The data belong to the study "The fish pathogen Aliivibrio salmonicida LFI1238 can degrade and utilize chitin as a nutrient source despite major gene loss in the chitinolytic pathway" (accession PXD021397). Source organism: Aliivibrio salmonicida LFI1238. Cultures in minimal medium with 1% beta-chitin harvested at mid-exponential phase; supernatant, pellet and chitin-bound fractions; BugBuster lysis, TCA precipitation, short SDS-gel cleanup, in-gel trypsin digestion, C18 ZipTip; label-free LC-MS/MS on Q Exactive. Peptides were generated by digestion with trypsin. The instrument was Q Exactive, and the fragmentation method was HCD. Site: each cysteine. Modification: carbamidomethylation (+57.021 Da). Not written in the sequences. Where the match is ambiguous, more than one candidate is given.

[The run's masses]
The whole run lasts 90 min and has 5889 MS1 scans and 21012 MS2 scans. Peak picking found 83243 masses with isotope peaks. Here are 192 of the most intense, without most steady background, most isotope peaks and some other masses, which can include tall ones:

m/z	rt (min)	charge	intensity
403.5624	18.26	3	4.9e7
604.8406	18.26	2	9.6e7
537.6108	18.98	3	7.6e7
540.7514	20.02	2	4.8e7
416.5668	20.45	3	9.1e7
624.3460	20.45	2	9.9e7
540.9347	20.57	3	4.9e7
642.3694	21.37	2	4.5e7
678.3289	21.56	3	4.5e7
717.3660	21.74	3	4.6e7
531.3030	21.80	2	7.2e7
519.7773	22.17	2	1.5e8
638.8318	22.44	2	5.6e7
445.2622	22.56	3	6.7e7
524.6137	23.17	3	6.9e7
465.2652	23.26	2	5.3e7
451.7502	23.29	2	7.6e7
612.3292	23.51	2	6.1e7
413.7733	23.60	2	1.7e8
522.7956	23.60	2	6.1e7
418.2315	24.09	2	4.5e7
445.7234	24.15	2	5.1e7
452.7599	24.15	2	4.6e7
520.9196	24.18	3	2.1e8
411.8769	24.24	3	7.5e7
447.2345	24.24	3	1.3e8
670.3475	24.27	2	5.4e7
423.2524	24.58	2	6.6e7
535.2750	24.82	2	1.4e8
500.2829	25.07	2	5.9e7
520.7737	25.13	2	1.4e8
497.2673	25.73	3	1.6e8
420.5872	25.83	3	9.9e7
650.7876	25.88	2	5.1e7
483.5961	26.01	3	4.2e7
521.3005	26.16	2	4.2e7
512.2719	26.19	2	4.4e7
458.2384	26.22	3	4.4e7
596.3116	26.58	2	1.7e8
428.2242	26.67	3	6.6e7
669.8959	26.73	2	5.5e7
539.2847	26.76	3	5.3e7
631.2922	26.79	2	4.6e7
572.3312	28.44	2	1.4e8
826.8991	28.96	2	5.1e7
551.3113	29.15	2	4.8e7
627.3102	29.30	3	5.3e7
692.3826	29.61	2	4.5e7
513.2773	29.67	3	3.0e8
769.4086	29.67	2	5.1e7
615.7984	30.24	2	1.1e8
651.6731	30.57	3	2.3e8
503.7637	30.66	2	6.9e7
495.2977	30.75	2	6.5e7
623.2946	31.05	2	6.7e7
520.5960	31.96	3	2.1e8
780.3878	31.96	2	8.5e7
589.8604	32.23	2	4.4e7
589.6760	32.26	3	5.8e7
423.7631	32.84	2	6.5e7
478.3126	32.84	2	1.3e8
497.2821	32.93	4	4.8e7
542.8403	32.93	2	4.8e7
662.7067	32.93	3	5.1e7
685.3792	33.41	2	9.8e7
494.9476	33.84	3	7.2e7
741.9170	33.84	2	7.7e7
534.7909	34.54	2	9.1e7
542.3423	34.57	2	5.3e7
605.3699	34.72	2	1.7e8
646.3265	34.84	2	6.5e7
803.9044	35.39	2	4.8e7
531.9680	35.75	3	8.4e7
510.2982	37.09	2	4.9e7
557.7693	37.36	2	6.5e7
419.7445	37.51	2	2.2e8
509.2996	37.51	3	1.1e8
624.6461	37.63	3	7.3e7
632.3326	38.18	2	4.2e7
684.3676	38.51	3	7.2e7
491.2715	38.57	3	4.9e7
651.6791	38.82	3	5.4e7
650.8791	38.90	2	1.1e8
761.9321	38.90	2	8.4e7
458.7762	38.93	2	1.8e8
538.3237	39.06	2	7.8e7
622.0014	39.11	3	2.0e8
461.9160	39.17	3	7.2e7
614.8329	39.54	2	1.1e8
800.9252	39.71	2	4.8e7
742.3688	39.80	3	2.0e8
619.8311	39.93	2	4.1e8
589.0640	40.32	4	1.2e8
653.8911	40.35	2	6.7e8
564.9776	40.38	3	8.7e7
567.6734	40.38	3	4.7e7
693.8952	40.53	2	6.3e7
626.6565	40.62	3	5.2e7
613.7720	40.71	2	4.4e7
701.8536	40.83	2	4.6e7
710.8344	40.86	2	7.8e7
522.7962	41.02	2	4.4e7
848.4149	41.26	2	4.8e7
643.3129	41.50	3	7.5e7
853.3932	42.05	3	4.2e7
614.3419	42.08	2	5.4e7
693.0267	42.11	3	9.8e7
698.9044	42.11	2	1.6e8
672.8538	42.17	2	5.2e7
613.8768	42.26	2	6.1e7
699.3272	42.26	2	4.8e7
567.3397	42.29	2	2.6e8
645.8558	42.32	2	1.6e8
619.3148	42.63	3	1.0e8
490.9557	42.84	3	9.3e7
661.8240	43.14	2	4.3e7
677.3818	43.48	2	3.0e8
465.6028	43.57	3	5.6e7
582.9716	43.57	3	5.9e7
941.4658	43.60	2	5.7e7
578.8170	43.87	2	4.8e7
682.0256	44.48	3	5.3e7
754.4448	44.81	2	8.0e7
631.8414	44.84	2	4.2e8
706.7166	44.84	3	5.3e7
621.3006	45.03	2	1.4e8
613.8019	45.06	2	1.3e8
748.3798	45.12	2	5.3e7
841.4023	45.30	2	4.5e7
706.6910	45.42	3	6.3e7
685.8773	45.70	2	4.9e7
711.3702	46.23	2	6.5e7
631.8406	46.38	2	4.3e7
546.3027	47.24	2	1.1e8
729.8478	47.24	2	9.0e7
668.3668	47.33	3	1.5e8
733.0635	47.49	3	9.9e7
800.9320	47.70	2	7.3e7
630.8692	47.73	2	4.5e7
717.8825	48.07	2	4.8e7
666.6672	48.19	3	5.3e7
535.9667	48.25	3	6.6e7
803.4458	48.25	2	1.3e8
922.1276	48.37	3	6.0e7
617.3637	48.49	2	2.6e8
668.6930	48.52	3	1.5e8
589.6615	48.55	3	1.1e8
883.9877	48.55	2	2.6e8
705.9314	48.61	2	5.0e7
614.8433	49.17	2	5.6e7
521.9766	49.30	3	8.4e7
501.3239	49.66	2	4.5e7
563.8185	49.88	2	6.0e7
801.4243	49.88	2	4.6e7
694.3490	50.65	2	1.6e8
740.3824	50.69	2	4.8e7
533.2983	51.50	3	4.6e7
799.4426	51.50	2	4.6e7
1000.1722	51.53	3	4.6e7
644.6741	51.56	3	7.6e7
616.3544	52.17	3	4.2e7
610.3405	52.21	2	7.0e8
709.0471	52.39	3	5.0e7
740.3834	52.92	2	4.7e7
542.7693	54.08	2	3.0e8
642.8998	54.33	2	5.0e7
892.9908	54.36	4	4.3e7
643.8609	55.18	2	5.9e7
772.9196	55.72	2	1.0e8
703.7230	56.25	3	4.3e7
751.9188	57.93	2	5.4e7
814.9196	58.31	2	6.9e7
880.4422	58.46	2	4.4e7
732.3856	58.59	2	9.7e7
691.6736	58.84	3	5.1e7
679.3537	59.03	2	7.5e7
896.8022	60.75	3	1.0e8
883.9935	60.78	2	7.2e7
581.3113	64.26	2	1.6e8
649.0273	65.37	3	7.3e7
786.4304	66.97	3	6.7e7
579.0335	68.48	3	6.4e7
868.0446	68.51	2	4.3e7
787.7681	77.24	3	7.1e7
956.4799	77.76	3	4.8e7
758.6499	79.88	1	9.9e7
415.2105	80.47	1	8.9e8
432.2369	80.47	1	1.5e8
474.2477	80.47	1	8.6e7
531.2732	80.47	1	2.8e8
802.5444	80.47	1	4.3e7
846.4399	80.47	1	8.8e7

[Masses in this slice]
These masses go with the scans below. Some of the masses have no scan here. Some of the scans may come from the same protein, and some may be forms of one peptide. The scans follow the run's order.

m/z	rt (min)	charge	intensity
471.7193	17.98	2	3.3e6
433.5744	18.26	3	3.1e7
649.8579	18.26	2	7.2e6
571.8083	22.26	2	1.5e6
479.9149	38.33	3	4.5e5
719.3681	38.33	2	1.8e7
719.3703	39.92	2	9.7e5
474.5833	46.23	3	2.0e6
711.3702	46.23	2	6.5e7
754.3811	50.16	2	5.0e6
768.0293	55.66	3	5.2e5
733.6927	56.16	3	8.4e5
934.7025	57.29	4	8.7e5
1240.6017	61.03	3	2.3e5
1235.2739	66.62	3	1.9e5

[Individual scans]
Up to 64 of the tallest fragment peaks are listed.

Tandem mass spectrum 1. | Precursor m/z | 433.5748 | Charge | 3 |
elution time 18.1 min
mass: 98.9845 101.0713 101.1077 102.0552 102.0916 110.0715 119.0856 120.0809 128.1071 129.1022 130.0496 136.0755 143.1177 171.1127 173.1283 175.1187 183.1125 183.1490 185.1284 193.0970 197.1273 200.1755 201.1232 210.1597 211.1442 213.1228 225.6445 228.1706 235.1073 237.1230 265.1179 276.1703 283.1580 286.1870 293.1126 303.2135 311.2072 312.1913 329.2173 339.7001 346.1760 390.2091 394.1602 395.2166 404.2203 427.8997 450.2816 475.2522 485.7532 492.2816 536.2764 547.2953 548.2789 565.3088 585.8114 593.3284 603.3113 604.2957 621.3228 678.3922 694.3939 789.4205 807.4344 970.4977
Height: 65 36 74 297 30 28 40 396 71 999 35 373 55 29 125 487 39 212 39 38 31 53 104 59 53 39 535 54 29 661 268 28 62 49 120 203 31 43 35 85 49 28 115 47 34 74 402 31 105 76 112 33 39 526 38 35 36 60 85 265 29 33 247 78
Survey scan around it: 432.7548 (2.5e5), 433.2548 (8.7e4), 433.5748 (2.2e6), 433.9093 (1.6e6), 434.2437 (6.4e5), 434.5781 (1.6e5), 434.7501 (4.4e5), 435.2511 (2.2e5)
Peaks accounted for: 175.1187 y1 +R | 303.2135 y2 +K | 450.2816 y3 +F | 225.6445 y3^2 | 565.3088 y4 +D | 283.1580 y4^2 | 678.3922 y5 +I | 339.7001 y5^2 | 807.4344 y6 +E | 404.2203 y6^2 | 970.4977 y7 +Y | 485.7532 y7^2 | 536.2764 y8^2 +T | 585.8114 y9^2 +V | 228.1706 b2 +KV | 329.2173 b3 +T | 492.2816 b4 +Y | 621.3228 b5 +E | 286.1870 y2-NH3 | 547.2953 y4-H2O | 548.2789 y4-NH3 | 789.4205 y6-H2O | 395.2166 y6-H2O^2 | 210.1597 b2-H2O | 211.1442 b2-NH3 | 311.2072 b3-H2O | 312.1913 b3-NH3 | 475.2522 b4-NH3 | 603.3113 b5-H2O | 604.2957 b5-NH3 | 101.1077 a1 | 200.1755 a2 | 593.3284 a5 | 427.8997 parent-NH3^3 | 173.1283 internal VT-CO | 183.1125 internal VT-H2O | 201.1232 internal VT | 237.1230 internal TY-CO | 265.1179 internal TY | 276.1703 internal FK | 293.1126 internal YE | 394.1602 internal TYE | 102.0552 imm(E) | 120.0809 imm(F) | 136.0755 imm(Y)
First choice: KVTYEIDFKR
Confidence: 0.99
Source protein: 3-hydroxydecanoyl-[acyl-carrier-protein] dehydratase (fabA, B6ELS3)

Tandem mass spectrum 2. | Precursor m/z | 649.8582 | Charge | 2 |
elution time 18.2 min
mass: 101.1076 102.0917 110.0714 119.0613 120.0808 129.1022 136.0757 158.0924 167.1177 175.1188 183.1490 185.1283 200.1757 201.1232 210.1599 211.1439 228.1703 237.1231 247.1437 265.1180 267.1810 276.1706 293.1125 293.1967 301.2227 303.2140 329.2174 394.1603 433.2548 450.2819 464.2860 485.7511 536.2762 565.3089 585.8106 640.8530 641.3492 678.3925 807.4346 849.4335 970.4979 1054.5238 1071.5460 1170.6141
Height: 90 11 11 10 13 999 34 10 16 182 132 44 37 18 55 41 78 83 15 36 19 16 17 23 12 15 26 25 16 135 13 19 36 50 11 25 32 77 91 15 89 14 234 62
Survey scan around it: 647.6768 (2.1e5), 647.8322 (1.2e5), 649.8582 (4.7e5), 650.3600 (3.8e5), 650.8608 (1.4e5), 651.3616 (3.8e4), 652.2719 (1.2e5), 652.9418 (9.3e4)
Same neutral mass as scan 1, in a different charge state and at about the same time. Shared peaks include that scan's y3, y4, y5, y6, y7, y7^2, y8^2 and y9^2.
Peaks accounted for: 175.1188 y1 +R | 303.2140 y2 +K | 450.2819 y3 +F | 565.3089 y4 +D | 678.3925 y5 +I | 807.4346 y6 +E | 970.4979 y7 +Y | 485.7511 y7^2 | 1071.5460 y8 +T | 536.2762 y8^2 | 1170.6141 y9 +V | 585.8106 y9^2 | 228.1703 b2 +KV | 329.2174 b3 +T | 849.4335 b7 | 158.0924 y1-NH3 | 433.2548 y3-NH3 | 1054.5238 y8-NH3 | 210.1599 b2-H2O | 211.1439 b2-NH3 | 101.1076 a1 | 200.1757 a2 | 301.2227 a3 | 640.8530 parent-H2O^2 | 641.3492 parent-NH3^2 | 201.1232 internal VT | 237.1231 internal TY-CO | 265.1180 internal TY | 276.1706 internal FK | 293.1125 internal YE | 394.1603 internal TYE | 120.0808 imm(F) | 136.0757 imm(Y)
First choice: KVTYEIDFKR
Confidence: 0.99
Source protein: 3-hydroxydecanoyl-[acyl-carrier-protein] dehydratase (fabA, B6ELS3)

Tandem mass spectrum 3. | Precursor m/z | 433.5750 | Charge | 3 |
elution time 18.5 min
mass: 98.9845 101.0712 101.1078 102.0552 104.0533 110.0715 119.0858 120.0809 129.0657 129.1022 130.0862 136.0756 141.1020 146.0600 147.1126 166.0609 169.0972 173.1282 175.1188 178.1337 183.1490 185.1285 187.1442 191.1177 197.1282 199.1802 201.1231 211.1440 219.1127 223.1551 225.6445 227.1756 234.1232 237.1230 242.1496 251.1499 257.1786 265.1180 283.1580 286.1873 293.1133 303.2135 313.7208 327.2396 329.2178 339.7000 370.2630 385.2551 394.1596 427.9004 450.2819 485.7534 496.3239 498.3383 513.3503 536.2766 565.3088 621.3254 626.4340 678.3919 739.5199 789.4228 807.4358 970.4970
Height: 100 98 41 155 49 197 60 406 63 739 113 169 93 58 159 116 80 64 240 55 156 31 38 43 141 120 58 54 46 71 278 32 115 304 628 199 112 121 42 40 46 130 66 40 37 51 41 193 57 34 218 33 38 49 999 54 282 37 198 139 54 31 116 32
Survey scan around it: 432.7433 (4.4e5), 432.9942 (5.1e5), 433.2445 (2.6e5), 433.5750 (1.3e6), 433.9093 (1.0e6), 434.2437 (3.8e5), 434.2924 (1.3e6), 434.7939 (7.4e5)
The same precursor as scan 1 and at about the same time. Recurring here: that scan's y4, y4^2, y5, y5^2, y6, y7, y7^2 and y8^2.
Peaks accounted for: 175.1188 y1 +R | 303.2135 y2 +K | 450.2819 y3 +F | 225.6445 y3^2 | 565.3088 y4 +D | 283.1580 y4^2 | 678.3919 y5 +I | 339.7000 y5^2 | 807.4358 y6 +E | 970.4970 y7 +Y | 485.7534 y7^2 | 536.2766 y8^2 +T | 329.2178 b3 +KVT | 621.3254 b5 +YE | 286.1873 y2-NH3 | 789.4228 y6-H2O | 211.1440 b2-NH3 | 101.1078 a1 | 427.9004 parent-NH3^3 | 394.1596 internal TYE | 102.0552 imm(E) | 120.0809 imm(F) | 136.0756 imm(Y)
First choice: KVTYEIDFKR
Confidence: 0.99
Source protein: 3-hydroxydecanoyl-[acyl-carrier-protein] dehydratase (fabA, B6ELS3)

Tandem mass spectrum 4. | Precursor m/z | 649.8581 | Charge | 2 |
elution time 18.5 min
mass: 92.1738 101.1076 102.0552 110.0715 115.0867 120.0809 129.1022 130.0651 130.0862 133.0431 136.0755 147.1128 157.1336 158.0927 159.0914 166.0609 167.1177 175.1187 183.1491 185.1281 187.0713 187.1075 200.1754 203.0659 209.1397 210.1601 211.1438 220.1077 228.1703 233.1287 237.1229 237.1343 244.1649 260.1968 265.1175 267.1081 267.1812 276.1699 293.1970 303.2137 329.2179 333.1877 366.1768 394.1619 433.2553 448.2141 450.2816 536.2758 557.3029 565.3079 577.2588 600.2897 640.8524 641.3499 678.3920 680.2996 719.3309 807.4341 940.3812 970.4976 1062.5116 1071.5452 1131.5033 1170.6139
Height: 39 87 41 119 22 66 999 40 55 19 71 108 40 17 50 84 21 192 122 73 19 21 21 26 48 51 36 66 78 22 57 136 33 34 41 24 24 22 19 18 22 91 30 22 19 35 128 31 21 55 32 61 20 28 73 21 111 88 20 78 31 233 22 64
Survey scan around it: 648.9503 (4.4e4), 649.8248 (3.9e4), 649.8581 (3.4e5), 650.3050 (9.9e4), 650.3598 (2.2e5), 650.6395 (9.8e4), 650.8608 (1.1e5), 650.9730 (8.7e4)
The same precursor as scan 2 and at about the same time. Recurring here: scan 2's y3, y4, y5, y6, y7, y8, y8^2 and y9.
Peaks accounted for: 175.1187 y1 +R | 303.2137 y2 +K | 450.2816 y3 +F | 565.3079 y4 +D | 678.3920 y5 +I | 807.4341 y6 +E | 970.4976 y7 +Y | 1071.5452 y8 +T | 536.2758 y8^2 | 1170.6139 y9 +V | 228.1703 b2 +KV | 329.2179 b3 +T | 158.0927 y1-NH3 | 433.2553 y3-NH3 | 210.1601 b2-H2O | 211.1438 b2-NH3 | 101.1076 a1 | 200.1754 a2 | 640.8524 parent-H2O^2 | 641.3499 parent-NH3^2 | 394.1619 internal TYE | 102.0552 imm(E) | 120.0809 imm(F) | 136.0755 imm(Y)
First choice: KVTYEIDFKR
Confidence: 0.99
Source protein: 3-hydroxydecanoyl-[acyl-carrier-protein] dehydratase (fabA, B6ELS3)

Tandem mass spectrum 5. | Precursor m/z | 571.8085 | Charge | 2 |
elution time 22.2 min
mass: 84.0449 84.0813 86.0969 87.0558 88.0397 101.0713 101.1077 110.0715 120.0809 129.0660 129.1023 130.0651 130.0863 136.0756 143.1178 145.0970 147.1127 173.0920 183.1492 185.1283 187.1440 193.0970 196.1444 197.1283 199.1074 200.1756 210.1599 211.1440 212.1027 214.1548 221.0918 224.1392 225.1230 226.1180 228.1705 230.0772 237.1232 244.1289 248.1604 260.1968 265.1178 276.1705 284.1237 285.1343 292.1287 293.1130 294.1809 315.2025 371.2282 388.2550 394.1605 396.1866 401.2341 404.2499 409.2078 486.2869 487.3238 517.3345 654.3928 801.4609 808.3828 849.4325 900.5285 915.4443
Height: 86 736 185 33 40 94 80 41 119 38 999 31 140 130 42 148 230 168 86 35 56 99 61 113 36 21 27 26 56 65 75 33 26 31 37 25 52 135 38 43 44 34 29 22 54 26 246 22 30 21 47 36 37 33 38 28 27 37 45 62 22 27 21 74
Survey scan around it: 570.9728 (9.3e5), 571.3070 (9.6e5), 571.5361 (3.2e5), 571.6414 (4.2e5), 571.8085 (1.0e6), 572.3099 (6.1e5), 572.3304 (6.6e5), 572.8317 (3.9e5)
Relative to scan 4, this peptide measures about 156.10 Da lighter. Shared peaks include scan 4's b2. Shifted by that mass: scan 4's y2 to 147.1127 (y1 here), y3 to 294.1809 (y2 here), y4 to 409.2078 (y3 here), y8 to 915.4443 (y7 here).
Peaks accounted for: 147.1127 y1 +K | 294.1809 y2 +F | 409.2078 y3 +D | 915.4443 y7 | 228.1705 b2 +KV | 849.4325 b7 | 129.1023 y1-H2O | 130.0863 y1-NH3 | 276.1705 y2-H2O | 210.1599 b2-H2O | 211.1440 b2-NH3 | 101.1077 a1 | 200.1756 a2 | 394.1605 internal TYE | 84.0449 imm(E-H2O) | 84.0813 imm(K-NH3) | 86.0969 imm(L/I) | 88.0397 imm(D) | 120.0809 imm(F) | 136.0756 imm(Y)
First choice: KVTYEIDFK
Confidence: 0.99
Source protein: 3-hydroxydecanoyl-[acyl-carrier-protein] dehydratase (fabA, B6ELS3)

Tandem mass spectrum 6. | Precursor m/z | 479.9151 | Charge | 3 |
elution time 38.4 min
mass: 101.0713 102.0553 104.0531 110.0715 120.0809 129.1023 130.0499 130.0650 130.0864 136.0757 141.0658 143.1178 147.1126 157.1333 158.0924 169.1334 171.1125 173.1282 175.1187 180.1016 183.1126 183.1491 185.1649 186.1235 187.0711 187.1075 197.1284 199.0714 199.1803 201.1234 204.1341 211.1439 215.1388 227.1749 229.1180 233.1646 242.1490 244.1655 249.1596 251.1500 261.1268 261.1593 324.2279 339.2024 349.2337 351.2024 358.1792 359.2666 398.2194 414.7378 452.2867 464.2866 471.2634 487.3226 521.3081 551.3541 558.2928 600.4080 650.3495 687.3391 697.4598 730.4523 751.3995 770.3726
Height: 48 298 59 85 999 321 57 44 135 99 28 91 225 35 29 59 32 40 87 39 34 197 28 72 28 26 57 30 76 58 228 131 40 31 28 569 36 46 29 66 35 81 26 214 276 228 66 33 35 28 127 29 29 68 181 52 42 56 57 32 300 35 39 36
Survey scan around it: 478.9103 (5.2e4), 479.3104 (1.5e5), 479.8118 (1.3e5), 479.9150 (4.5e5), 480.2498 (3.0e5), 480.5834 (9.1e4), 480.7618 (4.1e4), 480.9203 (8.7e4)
Peaks accounted for: 147.1126 y1 +K | 204.1341 y2 +G | 351.2024 y3 +F | 464.2866 y4 +L | 521.3081 y5 +G | 261.1593 y5^2 | 650.3495 y6 +E | 751.3995 y7 +T | 211.1439 b2 +IP | 324.2279 b3 +L | 471.2634 b4 +M(ox) | 558.2928 b5 +S | 687.3391 b6 +E | 129.1023 y1-H2O | 130.0864 y1-NH3 | 186.1235 y2-H2O | 187.1075 y2-NH3 | 770.3726 b7-H2O | 183.1491 a2 | 143.1178 internal GL-CO | 171.1125 internal GL | 187.0711 internal EG | 261.1268 internal LM(ox) | 358.1792 internal PLM(ox) | 102.0553 imm(E) | 104.0531 imm(M) | 120.0809 imm(F)
First choice: IPLM(ox)SETEGLFGK
Confidence: 0.99
Source protein: 3-hydroxydecanoyl-[acyl-carrier-protein] dehydratase (fabA, B6ELS3)

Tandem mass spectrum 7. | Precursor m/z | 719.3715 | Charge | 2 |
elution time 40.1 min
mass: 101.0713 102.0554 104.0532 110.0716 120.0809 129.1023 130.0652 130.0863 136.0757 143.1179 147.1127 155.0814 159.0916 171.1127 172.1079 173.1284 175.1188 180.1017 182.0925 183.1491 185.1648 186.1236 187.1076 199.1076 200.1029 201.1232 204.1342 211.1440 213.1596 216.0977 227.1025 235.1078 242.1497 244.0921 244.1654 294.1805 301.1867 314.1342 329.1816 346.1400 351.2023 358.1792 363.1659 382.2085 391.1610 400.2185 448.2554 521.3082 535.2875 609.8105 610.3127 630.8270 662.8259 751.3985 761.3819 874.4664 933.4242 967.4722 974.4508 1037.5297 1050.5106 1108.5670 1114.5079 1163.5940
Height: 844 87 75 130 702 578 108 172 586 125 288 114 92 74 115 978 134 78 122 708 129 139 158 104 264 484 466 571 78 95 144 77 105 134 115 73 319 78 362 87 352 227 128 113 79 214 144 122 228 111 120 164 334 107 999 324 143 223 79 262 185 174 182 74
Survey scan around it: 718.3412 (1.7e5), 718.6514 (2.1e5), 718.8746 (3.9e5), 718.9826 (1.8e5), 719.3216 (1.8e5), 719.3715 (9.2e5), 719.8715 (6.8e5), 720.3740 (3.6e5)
Same neutral mass as scan 6, at another charge, but 2 min later. Shared peaks include that scan's b2, y1, y2, y3, y5 and y7.
Peaks accounted for: 147.1127 y1 +K | 204.1342 y2 +G | 351.2023 y3 +F | 521.3082 y5 +GL | 751.3985 y7 +TE | 967.4722 y9 +SE | 1114.5079 y10 +M(ox) | 662.8259 y12^2 +PL | 211.1440 b2 +IP | 974.4508 b9 | 129.1023 y1-H2O | 130.0863 y1-NH3 | 186.1236 y2-H2O | 187.1076 y2-NH3 | 1050.5106 y10-CH4SO | 1163.5940 y11-CH4SO | 630.8270 y12-CH4SO^2 | 183.1491 a2 | 358.1792 internal PLM(ox) | 102.0554 imm(E) | 104.0532 imm(M) | 120.0809 imm(F)
First choice: IPLM(ox)SETEGLFGK
Confidence: 0.99
Source protein: 3-hydroxydecanoyl-[acyl-carrier-protein] dehydratase (fabA, B6ELS3)

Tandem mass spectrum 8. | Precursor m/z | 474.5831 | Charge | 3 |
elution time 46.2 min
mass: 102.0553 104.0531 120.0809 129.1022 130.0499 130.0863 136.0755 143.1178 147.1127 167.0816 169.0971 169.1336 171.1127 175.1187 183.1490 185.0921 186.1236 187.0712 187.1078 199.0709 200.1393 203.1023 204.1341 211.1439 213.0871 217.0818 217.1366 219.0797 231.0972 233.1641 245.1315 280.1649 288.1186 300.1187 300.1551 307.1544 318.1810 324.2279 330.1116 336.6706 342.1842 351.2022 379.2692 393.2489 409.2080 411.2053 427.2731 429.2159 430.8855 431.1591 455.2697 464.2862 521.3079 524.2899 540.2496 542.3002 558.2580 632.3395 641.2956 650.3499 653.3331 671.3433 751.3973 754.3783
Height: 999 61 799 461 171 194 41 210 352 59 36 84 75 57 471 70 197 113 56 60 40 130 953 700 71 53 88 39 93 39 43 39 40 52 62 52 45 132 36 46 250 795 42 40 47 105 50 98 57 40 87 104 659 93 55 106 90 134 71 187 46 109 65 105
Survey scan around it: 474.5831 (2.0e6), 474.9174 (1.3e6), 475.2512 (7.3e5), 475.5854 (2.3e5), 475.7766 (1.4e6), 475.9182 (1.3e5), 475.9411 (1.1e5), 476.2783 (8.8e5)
Compared with scan 6, this peptide measures about 16.00 Da lighter. The peaks in common include scan 6's b3, y1, y2, y3, y4, y5, y6 and y7. Shifted by that mass: that scan's b4 to 455.2697, b5 to 542.3002, b6 to 671.3433.
Peaks accounted for: 147.1127 y1 +K | 204.1341 y2 +G | 351.2022 y3 +F | 464.2862 y4 +L | 521.3079 y5 +G | 650.3499 y6 +E | 751.3973 y7 +T | 211.1439 b2 +IP | 324.2279 b3 +L | 455.2697 b4 +M | 542.3002 b5 +S | 671.3433 b6 +E | 129.1022 y1-H2O | 130.0863 y1-NH3 | 186.1236 y2-H2O | 187.1078 y2-NH3 | 632.3395 y6-H2O | 524.2899 b5-H2O | 653.3331 b6-H2O | 754.3783 b7-H2O | 183.1490 a2 | 427.2731 a4 | 143.1178 internal GL-CO | 171.1127 internal GL | 187.0712 internal EG | 199.0709 internal SE-H2O | 203.1023 internal ET-CO | 213.0871 internal ET-H2O | 217.0818 internal SE | 217.1366 internal LM-CO | 219.0797 internal MS | 231.0972 internal ET | 245.1315 internal LM | 288.1186 internal TEG | 300.1551 internal EGL | 318.1810 internal GLF | 342.1842 internal PLM | 429.2159 internal PLMS | 558.2580 internal PLMSE | 102.0553 imm(E) | 104.0531 imm(M) | 120.0809 imm(F)
First choice: IPLMSETEGLFGK
Confidence: 0.99
Source protein: 3-hydroxydecanoyl-[acyl-carrier-protein] dehydratase (fabA, B6ELS3)

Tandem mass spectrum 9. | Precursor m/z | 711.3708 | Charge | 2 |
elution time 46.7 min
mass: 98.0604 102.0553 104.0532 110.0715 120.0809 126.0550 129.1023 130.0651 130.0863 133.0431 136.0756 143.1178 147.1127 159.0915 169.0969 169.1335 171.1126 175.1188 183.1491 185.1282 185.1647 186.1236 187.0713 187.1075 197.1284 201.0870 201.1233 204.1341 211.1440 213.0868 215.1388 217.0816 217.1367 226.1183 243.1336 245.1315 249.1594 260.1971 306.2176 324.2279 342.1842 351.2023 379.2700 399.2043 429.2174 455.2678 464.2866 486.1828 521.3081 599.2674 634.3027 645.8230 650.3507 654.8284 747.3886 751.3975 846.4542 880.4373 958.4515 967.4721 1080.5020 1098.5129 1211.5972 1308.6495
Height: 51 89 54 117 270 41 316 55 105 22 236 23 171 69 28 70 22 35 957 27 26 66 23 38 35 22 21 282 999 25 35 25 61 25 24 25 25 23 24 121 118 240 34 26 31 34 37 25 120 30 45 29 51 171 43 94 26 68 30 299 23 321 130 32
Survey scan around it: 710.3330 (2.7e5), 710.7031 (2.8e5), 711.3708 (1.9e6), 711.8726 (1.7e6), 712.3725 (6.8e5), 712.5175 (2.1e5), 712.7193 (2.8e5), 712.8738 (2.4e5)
Same neutral mass as scan 8, at another charge. Shared peaks include scan 8's b4, y1, y2, y3, y4, y5, y6 and y7.
Peaks accounted for: 147.1127 y1 +K | 204.1341 y2 +G | 351.2023 y3 +F | 464.2866 y4 +L | 521.3081 y5 +G | 650.3507 y6 +E | 751.3975 y7 +T | 880.4373 y8 +E | 967.4721 y9 +S | 1098.5129 y10 +M | 1211.5972 y11 +L | 1308.6495 y12 +P | 654.8284 y12^2 | 211.1440 b2 +IP | 324.2279 b3 +L | 455.2678 b4 +M | 958.4515 b9 | 129.1023 y1-H2O | 130.0863 y1-NH3 | 186.1236 y2-H2O | 187.1075 y2-NH3 | 1080.5020 y10-H2O | 645.8230 y12-H2O^2 | 306.2176 b3-H2O | 183.1491 a2 | 143.1178 internal GL-CO | 171.1126 internal GL | 187.0713 internal EG | 217.0816 internal SE | 217.1367 internal LM-CO | 245.1315 internal LM | 342.1842 internal PLM | 429.2174 internal PLMS | 102.0553 imm(E) | 104.0532 imm(M) | 120.0809 imm(F)
First choice: IPLMSETEGLFGK
Confidence: 0.99
Source protein: 3-hydroxydecanoyl-[acyl-carrier-protein] dehydratase (fabA, B6ELS3)

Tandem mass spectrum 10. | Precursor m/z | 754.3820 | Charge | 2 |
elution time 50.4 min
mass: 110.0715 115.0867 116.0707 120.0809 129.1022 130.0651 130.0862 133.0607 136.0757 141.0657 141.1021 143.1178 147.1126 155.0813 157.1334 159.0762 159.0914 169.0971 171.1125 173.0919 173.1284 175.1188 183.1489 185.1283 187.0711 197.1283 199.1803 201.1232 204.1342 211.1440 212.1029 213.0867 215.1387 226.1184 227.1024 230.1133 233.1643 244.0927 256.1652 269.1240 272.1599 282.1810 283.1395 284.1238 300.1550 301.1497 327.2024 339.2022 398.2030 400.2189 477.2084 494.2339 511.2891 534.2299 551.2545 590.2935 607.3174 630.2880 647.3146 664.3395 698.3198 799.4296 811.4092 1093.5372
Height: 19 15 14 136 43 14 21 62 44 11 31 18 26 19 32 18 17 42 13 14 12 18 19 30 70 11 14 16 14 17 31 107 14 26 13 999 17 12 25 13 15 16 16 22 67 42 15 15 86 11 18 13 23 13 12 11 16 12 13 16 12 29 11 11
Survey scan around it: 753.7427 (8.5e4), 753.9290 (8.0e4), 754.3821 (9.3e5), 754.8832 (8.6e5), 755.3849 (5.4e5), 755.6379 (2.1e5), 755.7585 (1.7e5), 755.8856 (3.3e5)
Peaks accounted for: 133.0607 y1 +N | 230.1133 y2 +P | 301.1497 y3 +A | 398.2030 y4 +P | 511.2891 y5 +L | 187.0711 b2 +GE | 300.1550 b3 +L | 212.1029 y2-H2O | 213.0867 y2-NH3 | 283.1395 y3-H2O | 284.1238 y3-NH3 | 698.3198 b7-NH3 | 1093.5372 b11-NH3 | 159.0762 a2 | 272.1599 a3 | 141.1021 internal PA-CO | 155.0813 internal GP | 169.0971 internal PA | 183.1489 internal LP-CO | 211.1440 internal LP | 226.1184 internal PQ | 269.1240 internal GPN | 282.1810 internal LPA | 339.2022 internal PQL | 494.2339 internal PNGPQ | 607.3174 internal PNGPQL | 120.0809 imm(F)
First choice: GELFGPNGPQLPAPN
Confidence: 0.99
Source protein: 3-hydroxydecanoyl-[acyl-carrier-protein] dehydratase (fabA, B6ELS3)

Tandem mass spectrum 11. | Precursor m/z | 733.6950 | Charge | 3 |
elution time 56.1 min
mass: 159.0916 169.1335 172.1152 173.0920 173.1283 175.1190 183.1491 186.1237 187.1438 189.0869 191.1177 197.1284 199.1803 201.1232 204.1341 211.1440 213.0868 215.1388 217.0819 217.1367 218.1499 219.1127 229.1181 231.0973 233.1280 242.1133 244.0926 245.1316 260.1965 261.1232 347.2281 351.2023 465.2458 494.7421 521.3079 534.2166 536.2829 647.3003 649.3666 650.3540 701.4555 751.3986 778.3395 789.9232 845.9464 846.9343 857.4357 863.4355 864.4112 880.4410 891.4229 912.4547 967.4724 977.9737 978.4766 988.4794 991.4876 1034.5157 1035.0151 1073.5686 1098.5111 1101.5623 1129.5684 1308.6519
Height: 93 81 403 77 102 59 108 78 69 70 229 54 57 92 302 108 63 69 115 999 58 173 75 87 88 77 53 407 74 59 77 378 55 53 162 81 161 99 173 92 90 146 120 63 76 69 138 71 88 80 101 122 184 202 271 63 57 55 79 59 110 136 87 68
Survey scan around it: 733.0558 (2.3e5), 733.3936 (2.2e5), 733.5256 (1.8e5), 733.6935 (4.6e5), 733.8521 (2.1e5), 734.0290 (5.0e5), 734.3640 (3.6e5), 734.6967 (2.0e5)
Against scan 8, the neutral mass is about 777.34 Da heavier. The peaks in common include that scan's y2, y3, y5, y6 and y7. Moved by the same mass: scan 8's b2 to 988.4794 (b8 here), b3 to 1101.5623 (b9 here).
Peaks accounted for: 204.1341 y2 +GK | 351.2023 y3 +F | 521.3079 y5 +GL | 650.3540 y6 +E | 751.3986 y7 +T | 880.4410 y8 +E | 967.4724 y9 +S | 1098.5111 y10 +M | 1308.6519 y12 +PL | 846.9343 y15^2 +DRI | 912.4547 y16^2 +M | 977.9737 y17^2 +M | 1034.5157 y18^2 +L | 245.1316 b2 +ML | 778.3395 b6 | 891.4229 b7 +I | 988.4794 b8 +P | 494.7421 b8^2 | 1101.5623 b9 +L | 186.1237 y2-H2O | 217.1367 a2 | 863.4355 a7 | 1073.5686 a9 | 183.1491 internal IP-CO | 189.0869 internal SE-CO | 211.1440 internal IP | 213.0868 internal ET-H2O | 217.0819 internal SE | 231.0973 internal ET | 534.2166 internal MMDR | 978.4766 y17^2 iso1 | 1035.0151 y18^2 iso1
First choice: MLMMDRIPLMSETEGLFGK
Confidence: 0.99
Source protein: 3-hydroxydecanoyl-[acyl-carrier-protein] dehydratase (fabA, B6ELS3)

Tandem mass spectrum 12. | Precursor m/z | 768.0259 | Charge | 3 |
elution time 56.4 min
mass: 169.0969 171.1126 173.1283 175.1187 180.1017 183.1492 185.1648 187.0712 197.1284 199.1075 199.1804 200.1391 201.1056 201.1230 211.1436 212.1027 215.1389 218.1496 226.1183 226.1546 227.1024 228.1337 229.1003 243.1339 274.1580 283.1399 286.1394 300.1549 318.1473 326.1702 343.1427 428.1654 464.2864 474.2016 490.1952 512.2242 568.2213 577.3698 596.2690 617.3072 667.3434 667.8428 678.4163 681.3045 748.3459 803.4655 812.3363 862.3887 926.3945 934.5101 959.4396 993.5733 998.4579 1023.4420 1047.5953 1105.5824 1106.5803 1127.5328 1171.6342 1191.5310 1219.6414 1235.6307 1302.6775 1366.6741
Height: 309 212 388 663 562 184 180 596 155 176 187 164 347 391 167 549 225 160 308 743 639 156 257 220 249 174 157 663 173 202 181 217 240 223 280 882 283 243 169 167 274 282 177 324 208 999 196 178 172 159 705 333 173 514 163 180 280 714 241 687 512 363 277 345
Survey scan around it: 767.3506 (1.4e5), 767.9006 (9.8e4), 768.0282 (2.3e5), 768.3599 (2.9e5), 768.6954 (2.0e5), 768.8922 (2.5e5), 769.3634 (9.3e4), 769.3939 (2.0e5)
Peaks accounted for: 175.1187 y1 +R | 568.2213 y4 +M(ox)MD | 681.3045 y5 +L | 926.3945 y7 +NM | 1023.4420 y8 +P | 512.2242 y8^2 | 1191.5310 y10 +PA | 596.2690 y10^2 | 187.0712 b2 +GE | 300.1549 b3 +L | 998.4579 b10 | 617.3072 y5-CH4SO | 748.3459 y6-CH4SO | 862.3887 y7-CH4SO | 959.4396 y8-CH4SO | 1127.5328 y10-CH4SO | 283.1399 internal GPQ | 343.1427 internal PNM
First choice: GELFGPN(deam)GPQLPAPNMLM(ox)MDR
Confidence: 0.85
Other contenders: GELFGPNGPQ(deam)LPAPNMLM(ox)MDR (0.05); GELFGPNGPQ(deam)LPAPNMLMM(ox)DR (0.05)
Source protein: 3-hydroxydecanoyl-[acyl-carrier-protein] dehydratase (fabA, B6ELS3)

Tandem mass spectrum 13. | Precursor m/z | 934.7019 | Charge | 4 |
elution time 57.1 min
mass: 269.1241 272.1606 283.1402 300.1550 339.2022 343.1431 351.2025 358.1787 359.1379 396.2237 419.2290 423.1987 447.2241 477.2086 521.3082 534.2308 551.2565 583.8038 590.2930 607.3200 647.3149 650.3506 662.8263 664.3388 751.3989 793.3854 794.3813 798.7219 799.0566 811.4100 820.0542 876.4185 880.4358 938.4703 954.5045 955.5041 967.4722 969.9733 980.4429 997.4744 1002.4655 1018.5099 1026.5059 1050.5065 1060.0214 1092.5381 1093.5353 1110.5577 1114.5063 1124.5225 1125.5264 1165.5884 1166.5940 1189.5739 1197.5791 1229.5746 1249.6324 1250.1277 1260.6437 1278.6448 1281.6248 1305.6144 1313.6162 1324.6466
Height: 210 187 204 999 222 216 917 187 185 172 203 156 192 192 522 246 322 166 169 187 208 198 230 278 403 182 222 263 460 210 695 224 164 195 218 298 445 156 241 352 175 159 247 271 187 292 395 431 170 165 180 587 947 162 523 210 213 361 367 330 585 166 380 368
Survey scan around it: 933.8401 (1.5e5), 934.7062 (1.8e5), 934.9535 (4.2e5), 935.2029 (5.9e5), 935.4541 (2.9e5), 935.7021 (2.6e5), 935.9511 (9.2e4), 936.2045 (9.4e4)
Peaks accounted for: 351.2025 y3 +FGK | 521.3082 y5 +GL | 650.3506 y6 +E | 751.3989 y7 +T | 880.4358 y8 +E | 967.4722 y9 +S | 1114.5063 y10 +M(ox) | 1324.6466 y12 +PL | 662.8263 y12^2 | 1229.5746 y21^2 | 820.0542 y21^3 | 1313.6162 y23^2 +PA | 300.1550 b3 +GEL | 447.2241 b4 +F | 997.4744 b10 | 1110.5577 b11 +L | 1278.6448 b13 +PA | 1050.5065 y10-CH4SO | 1281.6248 y23-CH4SO^2 | 980.4429 b10-NH3 | 1092.5381 b11-H2O | 1093.5353 b11-NH3 | 1260.6437 b13-H2O | 1197.5791 b22-H2O^2 | 272.1606 a3 | 419.2290 a4 | 269.1241 internal GPN | 283.1402 internal GPQ | 339.2022 internal PQL | 343.1431 internal PNM | 358.1787 internal PLM(ox) | 396.2237 internal GPQL | 607.3200 internal PNGPQL
First choice: GELFGPNGPQLPAPNMLM(diox)MDRIPLM(ox)SETEGLFGK
Confidence: 0.15
Other contenders: GELFGPNGPQLPAPNMLMM(diox)DRIPLM(ox)SETEGLFGK (0.15); GELFGPNGPQLPAPNM(diox)LMMDRIPLM(ox)SETEGLFGK (0.10)
Source protein: 3-hydroxydecanoyl-[acyl-carrier-protein] dehydratase (fabA, B6ELS3), if the peptide is right

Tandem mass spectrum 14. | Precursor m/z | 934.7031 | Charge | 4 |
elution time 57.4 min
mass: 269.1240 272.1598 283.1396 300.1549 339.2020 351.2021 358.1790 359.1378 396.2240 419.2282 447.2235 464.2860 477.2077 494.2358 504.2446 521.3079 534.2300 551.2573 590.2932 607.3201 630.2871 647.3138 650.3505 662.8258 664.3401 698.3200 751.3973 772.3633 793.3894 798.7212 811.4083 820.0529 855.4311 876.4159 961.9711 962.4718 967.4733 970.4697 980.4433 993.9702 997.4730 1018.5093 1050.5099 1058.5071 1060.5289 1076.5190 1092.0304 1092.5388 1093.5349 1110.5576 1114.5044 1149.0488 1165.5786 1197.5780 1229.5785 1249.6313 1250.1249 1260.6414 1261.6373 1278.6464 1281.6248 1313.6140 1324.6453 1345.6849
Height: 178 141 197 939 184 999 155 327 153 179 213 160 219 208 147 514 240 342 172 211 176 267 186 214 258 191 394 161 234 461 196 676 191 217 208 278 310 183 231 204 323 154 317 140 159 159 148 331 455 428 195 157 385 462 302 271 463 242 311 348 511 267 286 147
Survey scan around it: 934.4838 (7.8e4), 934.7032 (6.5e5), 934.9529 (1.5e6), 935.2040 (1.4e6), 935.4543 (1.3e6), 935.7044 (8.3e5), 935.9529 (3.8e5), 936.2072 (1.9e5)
Peaks accounted for: 351.2021 y3 +FGK | 464.2860 y4 +L | 521.3079 y5 +G | 650.3505 y6 +E | 751.3973 y7 +T | 967.4733 y9 +SE | 1114.5044 y10 +M(ox) | 1324.6453 y12 +PL | 662.8258 y12^2 | 1058.5071 y18^2 | 1229.5785 y21^2 +PNM | 820.0529 y21^3 | 1313.6140 y23^2 +PA | 300.1549 b3 +GEL | 447.2235 b4 +F | 504.2446 b5 +G | 772.3633 b8 +PNG | 997.4730 b10 +PQ | 1110.5576 b11 +L | 1278.6464 b13 +PA | 1050.5099 y10-CH4SO | 1281.6248 y23-CH4SO^2 | 698.3200 b7-NH3 | 980.4433 b10-NH3 | 1092.5388 b11-H2O | 1093.5349 b11-NH3 | 1260.6414 b13-H2O | 1197.5780 b22-H2O^2 | 272.1598 a3 | 419.2282 a4 | 269.1240 internal GPN | 283.1396 internal GPQ | 339.2020 internal PQL | 358.1790 internal PLM(ox) | 396.2240 internal GPQL | 494.2358 internal PNGPQ | 607.3201 internal PNGPQL | 1261.6373 b13-H2O iso1
First choice: GELFGPNGPQLPAPNMLM(diox)MDRIPLM(ox)SETEGLFGK
Confidence: 0.20
Other contenders: GELFGPNGPQLPAPNMLMM(diox)DRIPLM(ox)SETEGLFGK (0.20)
Source protein: 3-hydroxydecanoyl-[acyl-carrier-protein] dehydratase (fabA, B6ELS3), if the peptide is right

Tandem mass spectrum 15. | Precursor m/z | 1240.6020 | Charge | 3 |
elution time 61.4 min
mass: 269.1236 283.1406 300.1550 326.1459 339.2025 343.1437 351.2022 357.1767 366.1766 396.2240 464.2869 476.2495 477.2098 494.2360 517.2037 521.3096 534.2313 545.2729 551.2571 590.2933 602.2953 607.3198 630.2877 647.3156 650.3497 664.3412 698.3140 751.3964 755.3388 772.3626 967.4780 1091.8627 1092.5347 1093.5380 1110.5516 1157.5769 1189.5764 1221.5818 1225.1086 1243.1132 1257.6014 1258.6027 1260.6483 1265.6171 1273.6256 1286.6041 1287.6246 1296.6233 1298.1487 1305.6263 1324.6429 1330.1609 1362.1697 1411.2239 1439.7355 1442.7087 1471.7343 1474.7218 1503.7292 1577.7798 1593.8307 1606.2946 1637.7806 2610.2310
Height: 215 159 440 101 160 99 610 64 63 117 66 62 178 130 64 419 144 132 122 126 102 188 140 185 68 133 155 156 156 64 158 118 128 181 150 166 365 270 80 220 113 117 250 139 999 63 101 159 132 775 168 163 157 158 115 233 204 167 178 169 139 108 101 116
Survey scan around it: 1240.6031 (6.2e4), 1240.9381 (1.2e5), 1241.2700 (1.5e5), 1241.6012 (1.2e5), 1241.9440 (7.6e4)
Peaks accounted for: 351.2022 y3 +FGK | 464.2869 y4 +L | 521.3096 y5 +G | 650.3497 y6 +E | 751.3964 y7 +T | 967.4780 y9 +SE | 1324.6429 y12 +PLM(ox) | 1593.8307 y14 +RI | 1221.5818 y21^2 | 2610.2310 y23 +PA | 1305.6263 y23^2 | 1362.1697 y24^2 +L | 1474.7218 y26^2 +PQ | 300.1550 b3 +GEL | 772.3626 b8 | 1110.5516 b11 +PQL | 1189.5764 y21-CH4SO^2 | 1273.6256 y23-CH4SO^2 | 1296.6233 y23-H2O^2 | 1330.1609 y24-CH4SO^2 | 698.3140 b7-NH3 | 755.3388 b8-NH3 | 1093.5380 b11-NH3 | 1260.6483 b13-H2O | 1471.7343 b15-H2O | 269.1236 internal GPN | 283.1406 internal GPQ | 326.1459 internal GPNG | 339.2025 internal PQL | 343.1437 internal PNM | 366.1766 internal PNGP | 396.2240 internal GPQL | 494.2360 internal PNGPQ | 607.3198 internal PNGPQL
First choice: GELFGPNGPQLPAPNMLM(ox)MDRIPLM(ox)SETEGLFGK
Confidence: 0.35
Other contenders: GELFGPNGPQLPAPNM(ox)LMMDRIPLM(ox)SETEGLFGK (0.25); GELFGPNGPQLPAPNMLMM(ox)DRIPLM(ox)SETEGLFGK (0.25)
Source protein: 3-hydroxydecanoyl-[acyl-carrier-protein] dehydratase (fabA, B6ELS3)

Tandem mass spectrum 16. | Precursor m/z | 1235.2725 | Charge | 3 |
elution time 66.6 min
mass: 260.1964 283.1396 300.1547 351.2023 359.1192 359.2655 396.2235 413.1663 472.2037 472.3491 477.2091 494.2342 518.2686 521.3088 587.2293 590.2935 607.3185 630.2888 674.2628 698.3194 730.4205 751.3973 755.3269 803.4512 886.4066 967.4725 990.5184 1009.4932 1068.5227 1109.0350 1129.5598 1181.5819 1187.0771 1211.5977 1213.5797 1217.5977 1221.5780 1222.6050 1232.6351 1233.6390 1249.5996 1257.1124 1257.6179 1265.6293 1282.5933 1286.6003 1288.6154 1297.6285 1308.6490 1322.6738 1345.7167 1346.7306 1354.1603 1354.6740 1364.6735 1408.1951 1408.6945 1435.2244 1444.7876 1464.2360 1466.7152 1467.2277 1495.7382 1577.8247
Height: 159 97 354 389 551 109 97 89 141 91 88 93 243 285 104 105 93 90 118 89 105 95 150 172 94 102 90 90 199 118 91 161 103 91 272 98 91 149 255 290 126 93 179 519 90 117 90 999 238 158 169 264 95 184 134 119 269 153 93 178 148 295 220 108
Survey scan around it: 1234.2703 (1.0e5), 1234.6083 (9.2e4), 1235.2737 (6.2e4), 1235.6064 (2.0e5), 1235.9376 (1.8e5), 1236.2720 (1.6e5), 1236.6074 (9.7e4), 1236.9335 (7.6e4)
Peaks accounted for: 351.2023 y3 +FGK | 521.3088 y5 +GL | 751.3973 y7 +TE | 967.4725 y9 +SE | 1211.5977 y11 +LM | 1308.6490 y12 +P | 1577.8247 y14 +RI | 1213.5797 y21^2 | 1297.6285 y23^2 +PA | 1354.1603 y24^2 +L | 1466.7152 y26^2 +PQ | 300.1547 b3 +GEL | 1181.5819 y21-CH4SO^2 | 1265.6293 y23-CH4SO^2 | 1288.6154 y23-H2O^2 | 698.3194 b7-NH3 | 283.1396 internal GPQ | 396.2235 internal GPQL | 494.2342 internal PNGPQ | 607.3185 internal PNGPQL | 1467.2277 y26^2 iso1
First choice: GELFGPNGPQLPAPNMLM(ox)MDRIPLMSETEGLFGK
Confidence: 0.35
Other contenders: GELFGPNGPQLPAPNMLMM(ox)DRIPLMSETEGLFGK (0.30); GELFGPNGPQLPAPNM(ox)LMMDRIPLMSETEGLFGK (0.25)
Source protein: 3-hydroxydecanoyl-[acyl-carrier-protein] dehydratase (fabA, B6ELS3)

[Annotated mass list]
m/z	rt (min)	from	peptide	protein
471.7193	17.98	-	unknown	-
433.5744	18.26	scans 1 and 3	KVTYEIDFKR	fabA
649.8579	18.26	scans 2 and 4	KVTYEIDFKR	fabA
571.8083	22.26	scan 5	KVTYEIDFK	fabA
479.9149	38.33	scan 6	IPLM(ox)SETEGLFGK	fabA
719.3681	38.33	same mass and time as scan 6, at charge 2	IPLM(ox)SETEGLFGK	fabA
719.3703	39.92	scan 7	IPLM(ox)SETEGLFGK	fabA
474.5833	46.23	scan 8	IPLMSETEGLFGK	fabA
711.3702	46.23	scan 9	IPLMSETEGLFGK	fabA
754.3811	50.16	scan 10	GELFGPNGPQLPAPN	fabA
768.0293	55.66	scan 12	GELFGPN(deam)GPQLPAPNMLM(ox)MDR (site uncertain)	fabA
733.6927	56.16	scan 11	MLMMDRIPLMSETEGLFGK	fabA
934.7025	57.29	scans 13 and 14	GELFGPNGPQLPAPNMLM(diox)MDRIPLM(ox)SETEGLFGK (only a guess)	fabA, if the peptide is right
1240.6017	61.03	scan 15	GELFGPNGPQLPAPNMLM(ox)MDRIPLM(ox)SETEGLFGK (site uncertain)	fabA
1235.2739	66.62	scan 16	GELFGPNGPQLPAPNMLM(ox)MDRIPLMSETEGLFGK (site uncertain)	fabA

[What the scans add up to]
- Scans 1, 2, 3, 4, 5, 6, 7, 8, 9, 10, 11, 12, 15 and 16: 7 peptides of 3-hydroxydecanoyl-[acyl-carrier-protein] dehydratase (fabA, B6ELS3). These scans cover residues 19-52 and 124-133 of its 172 residues. Scans 13 and 14 may belong here too.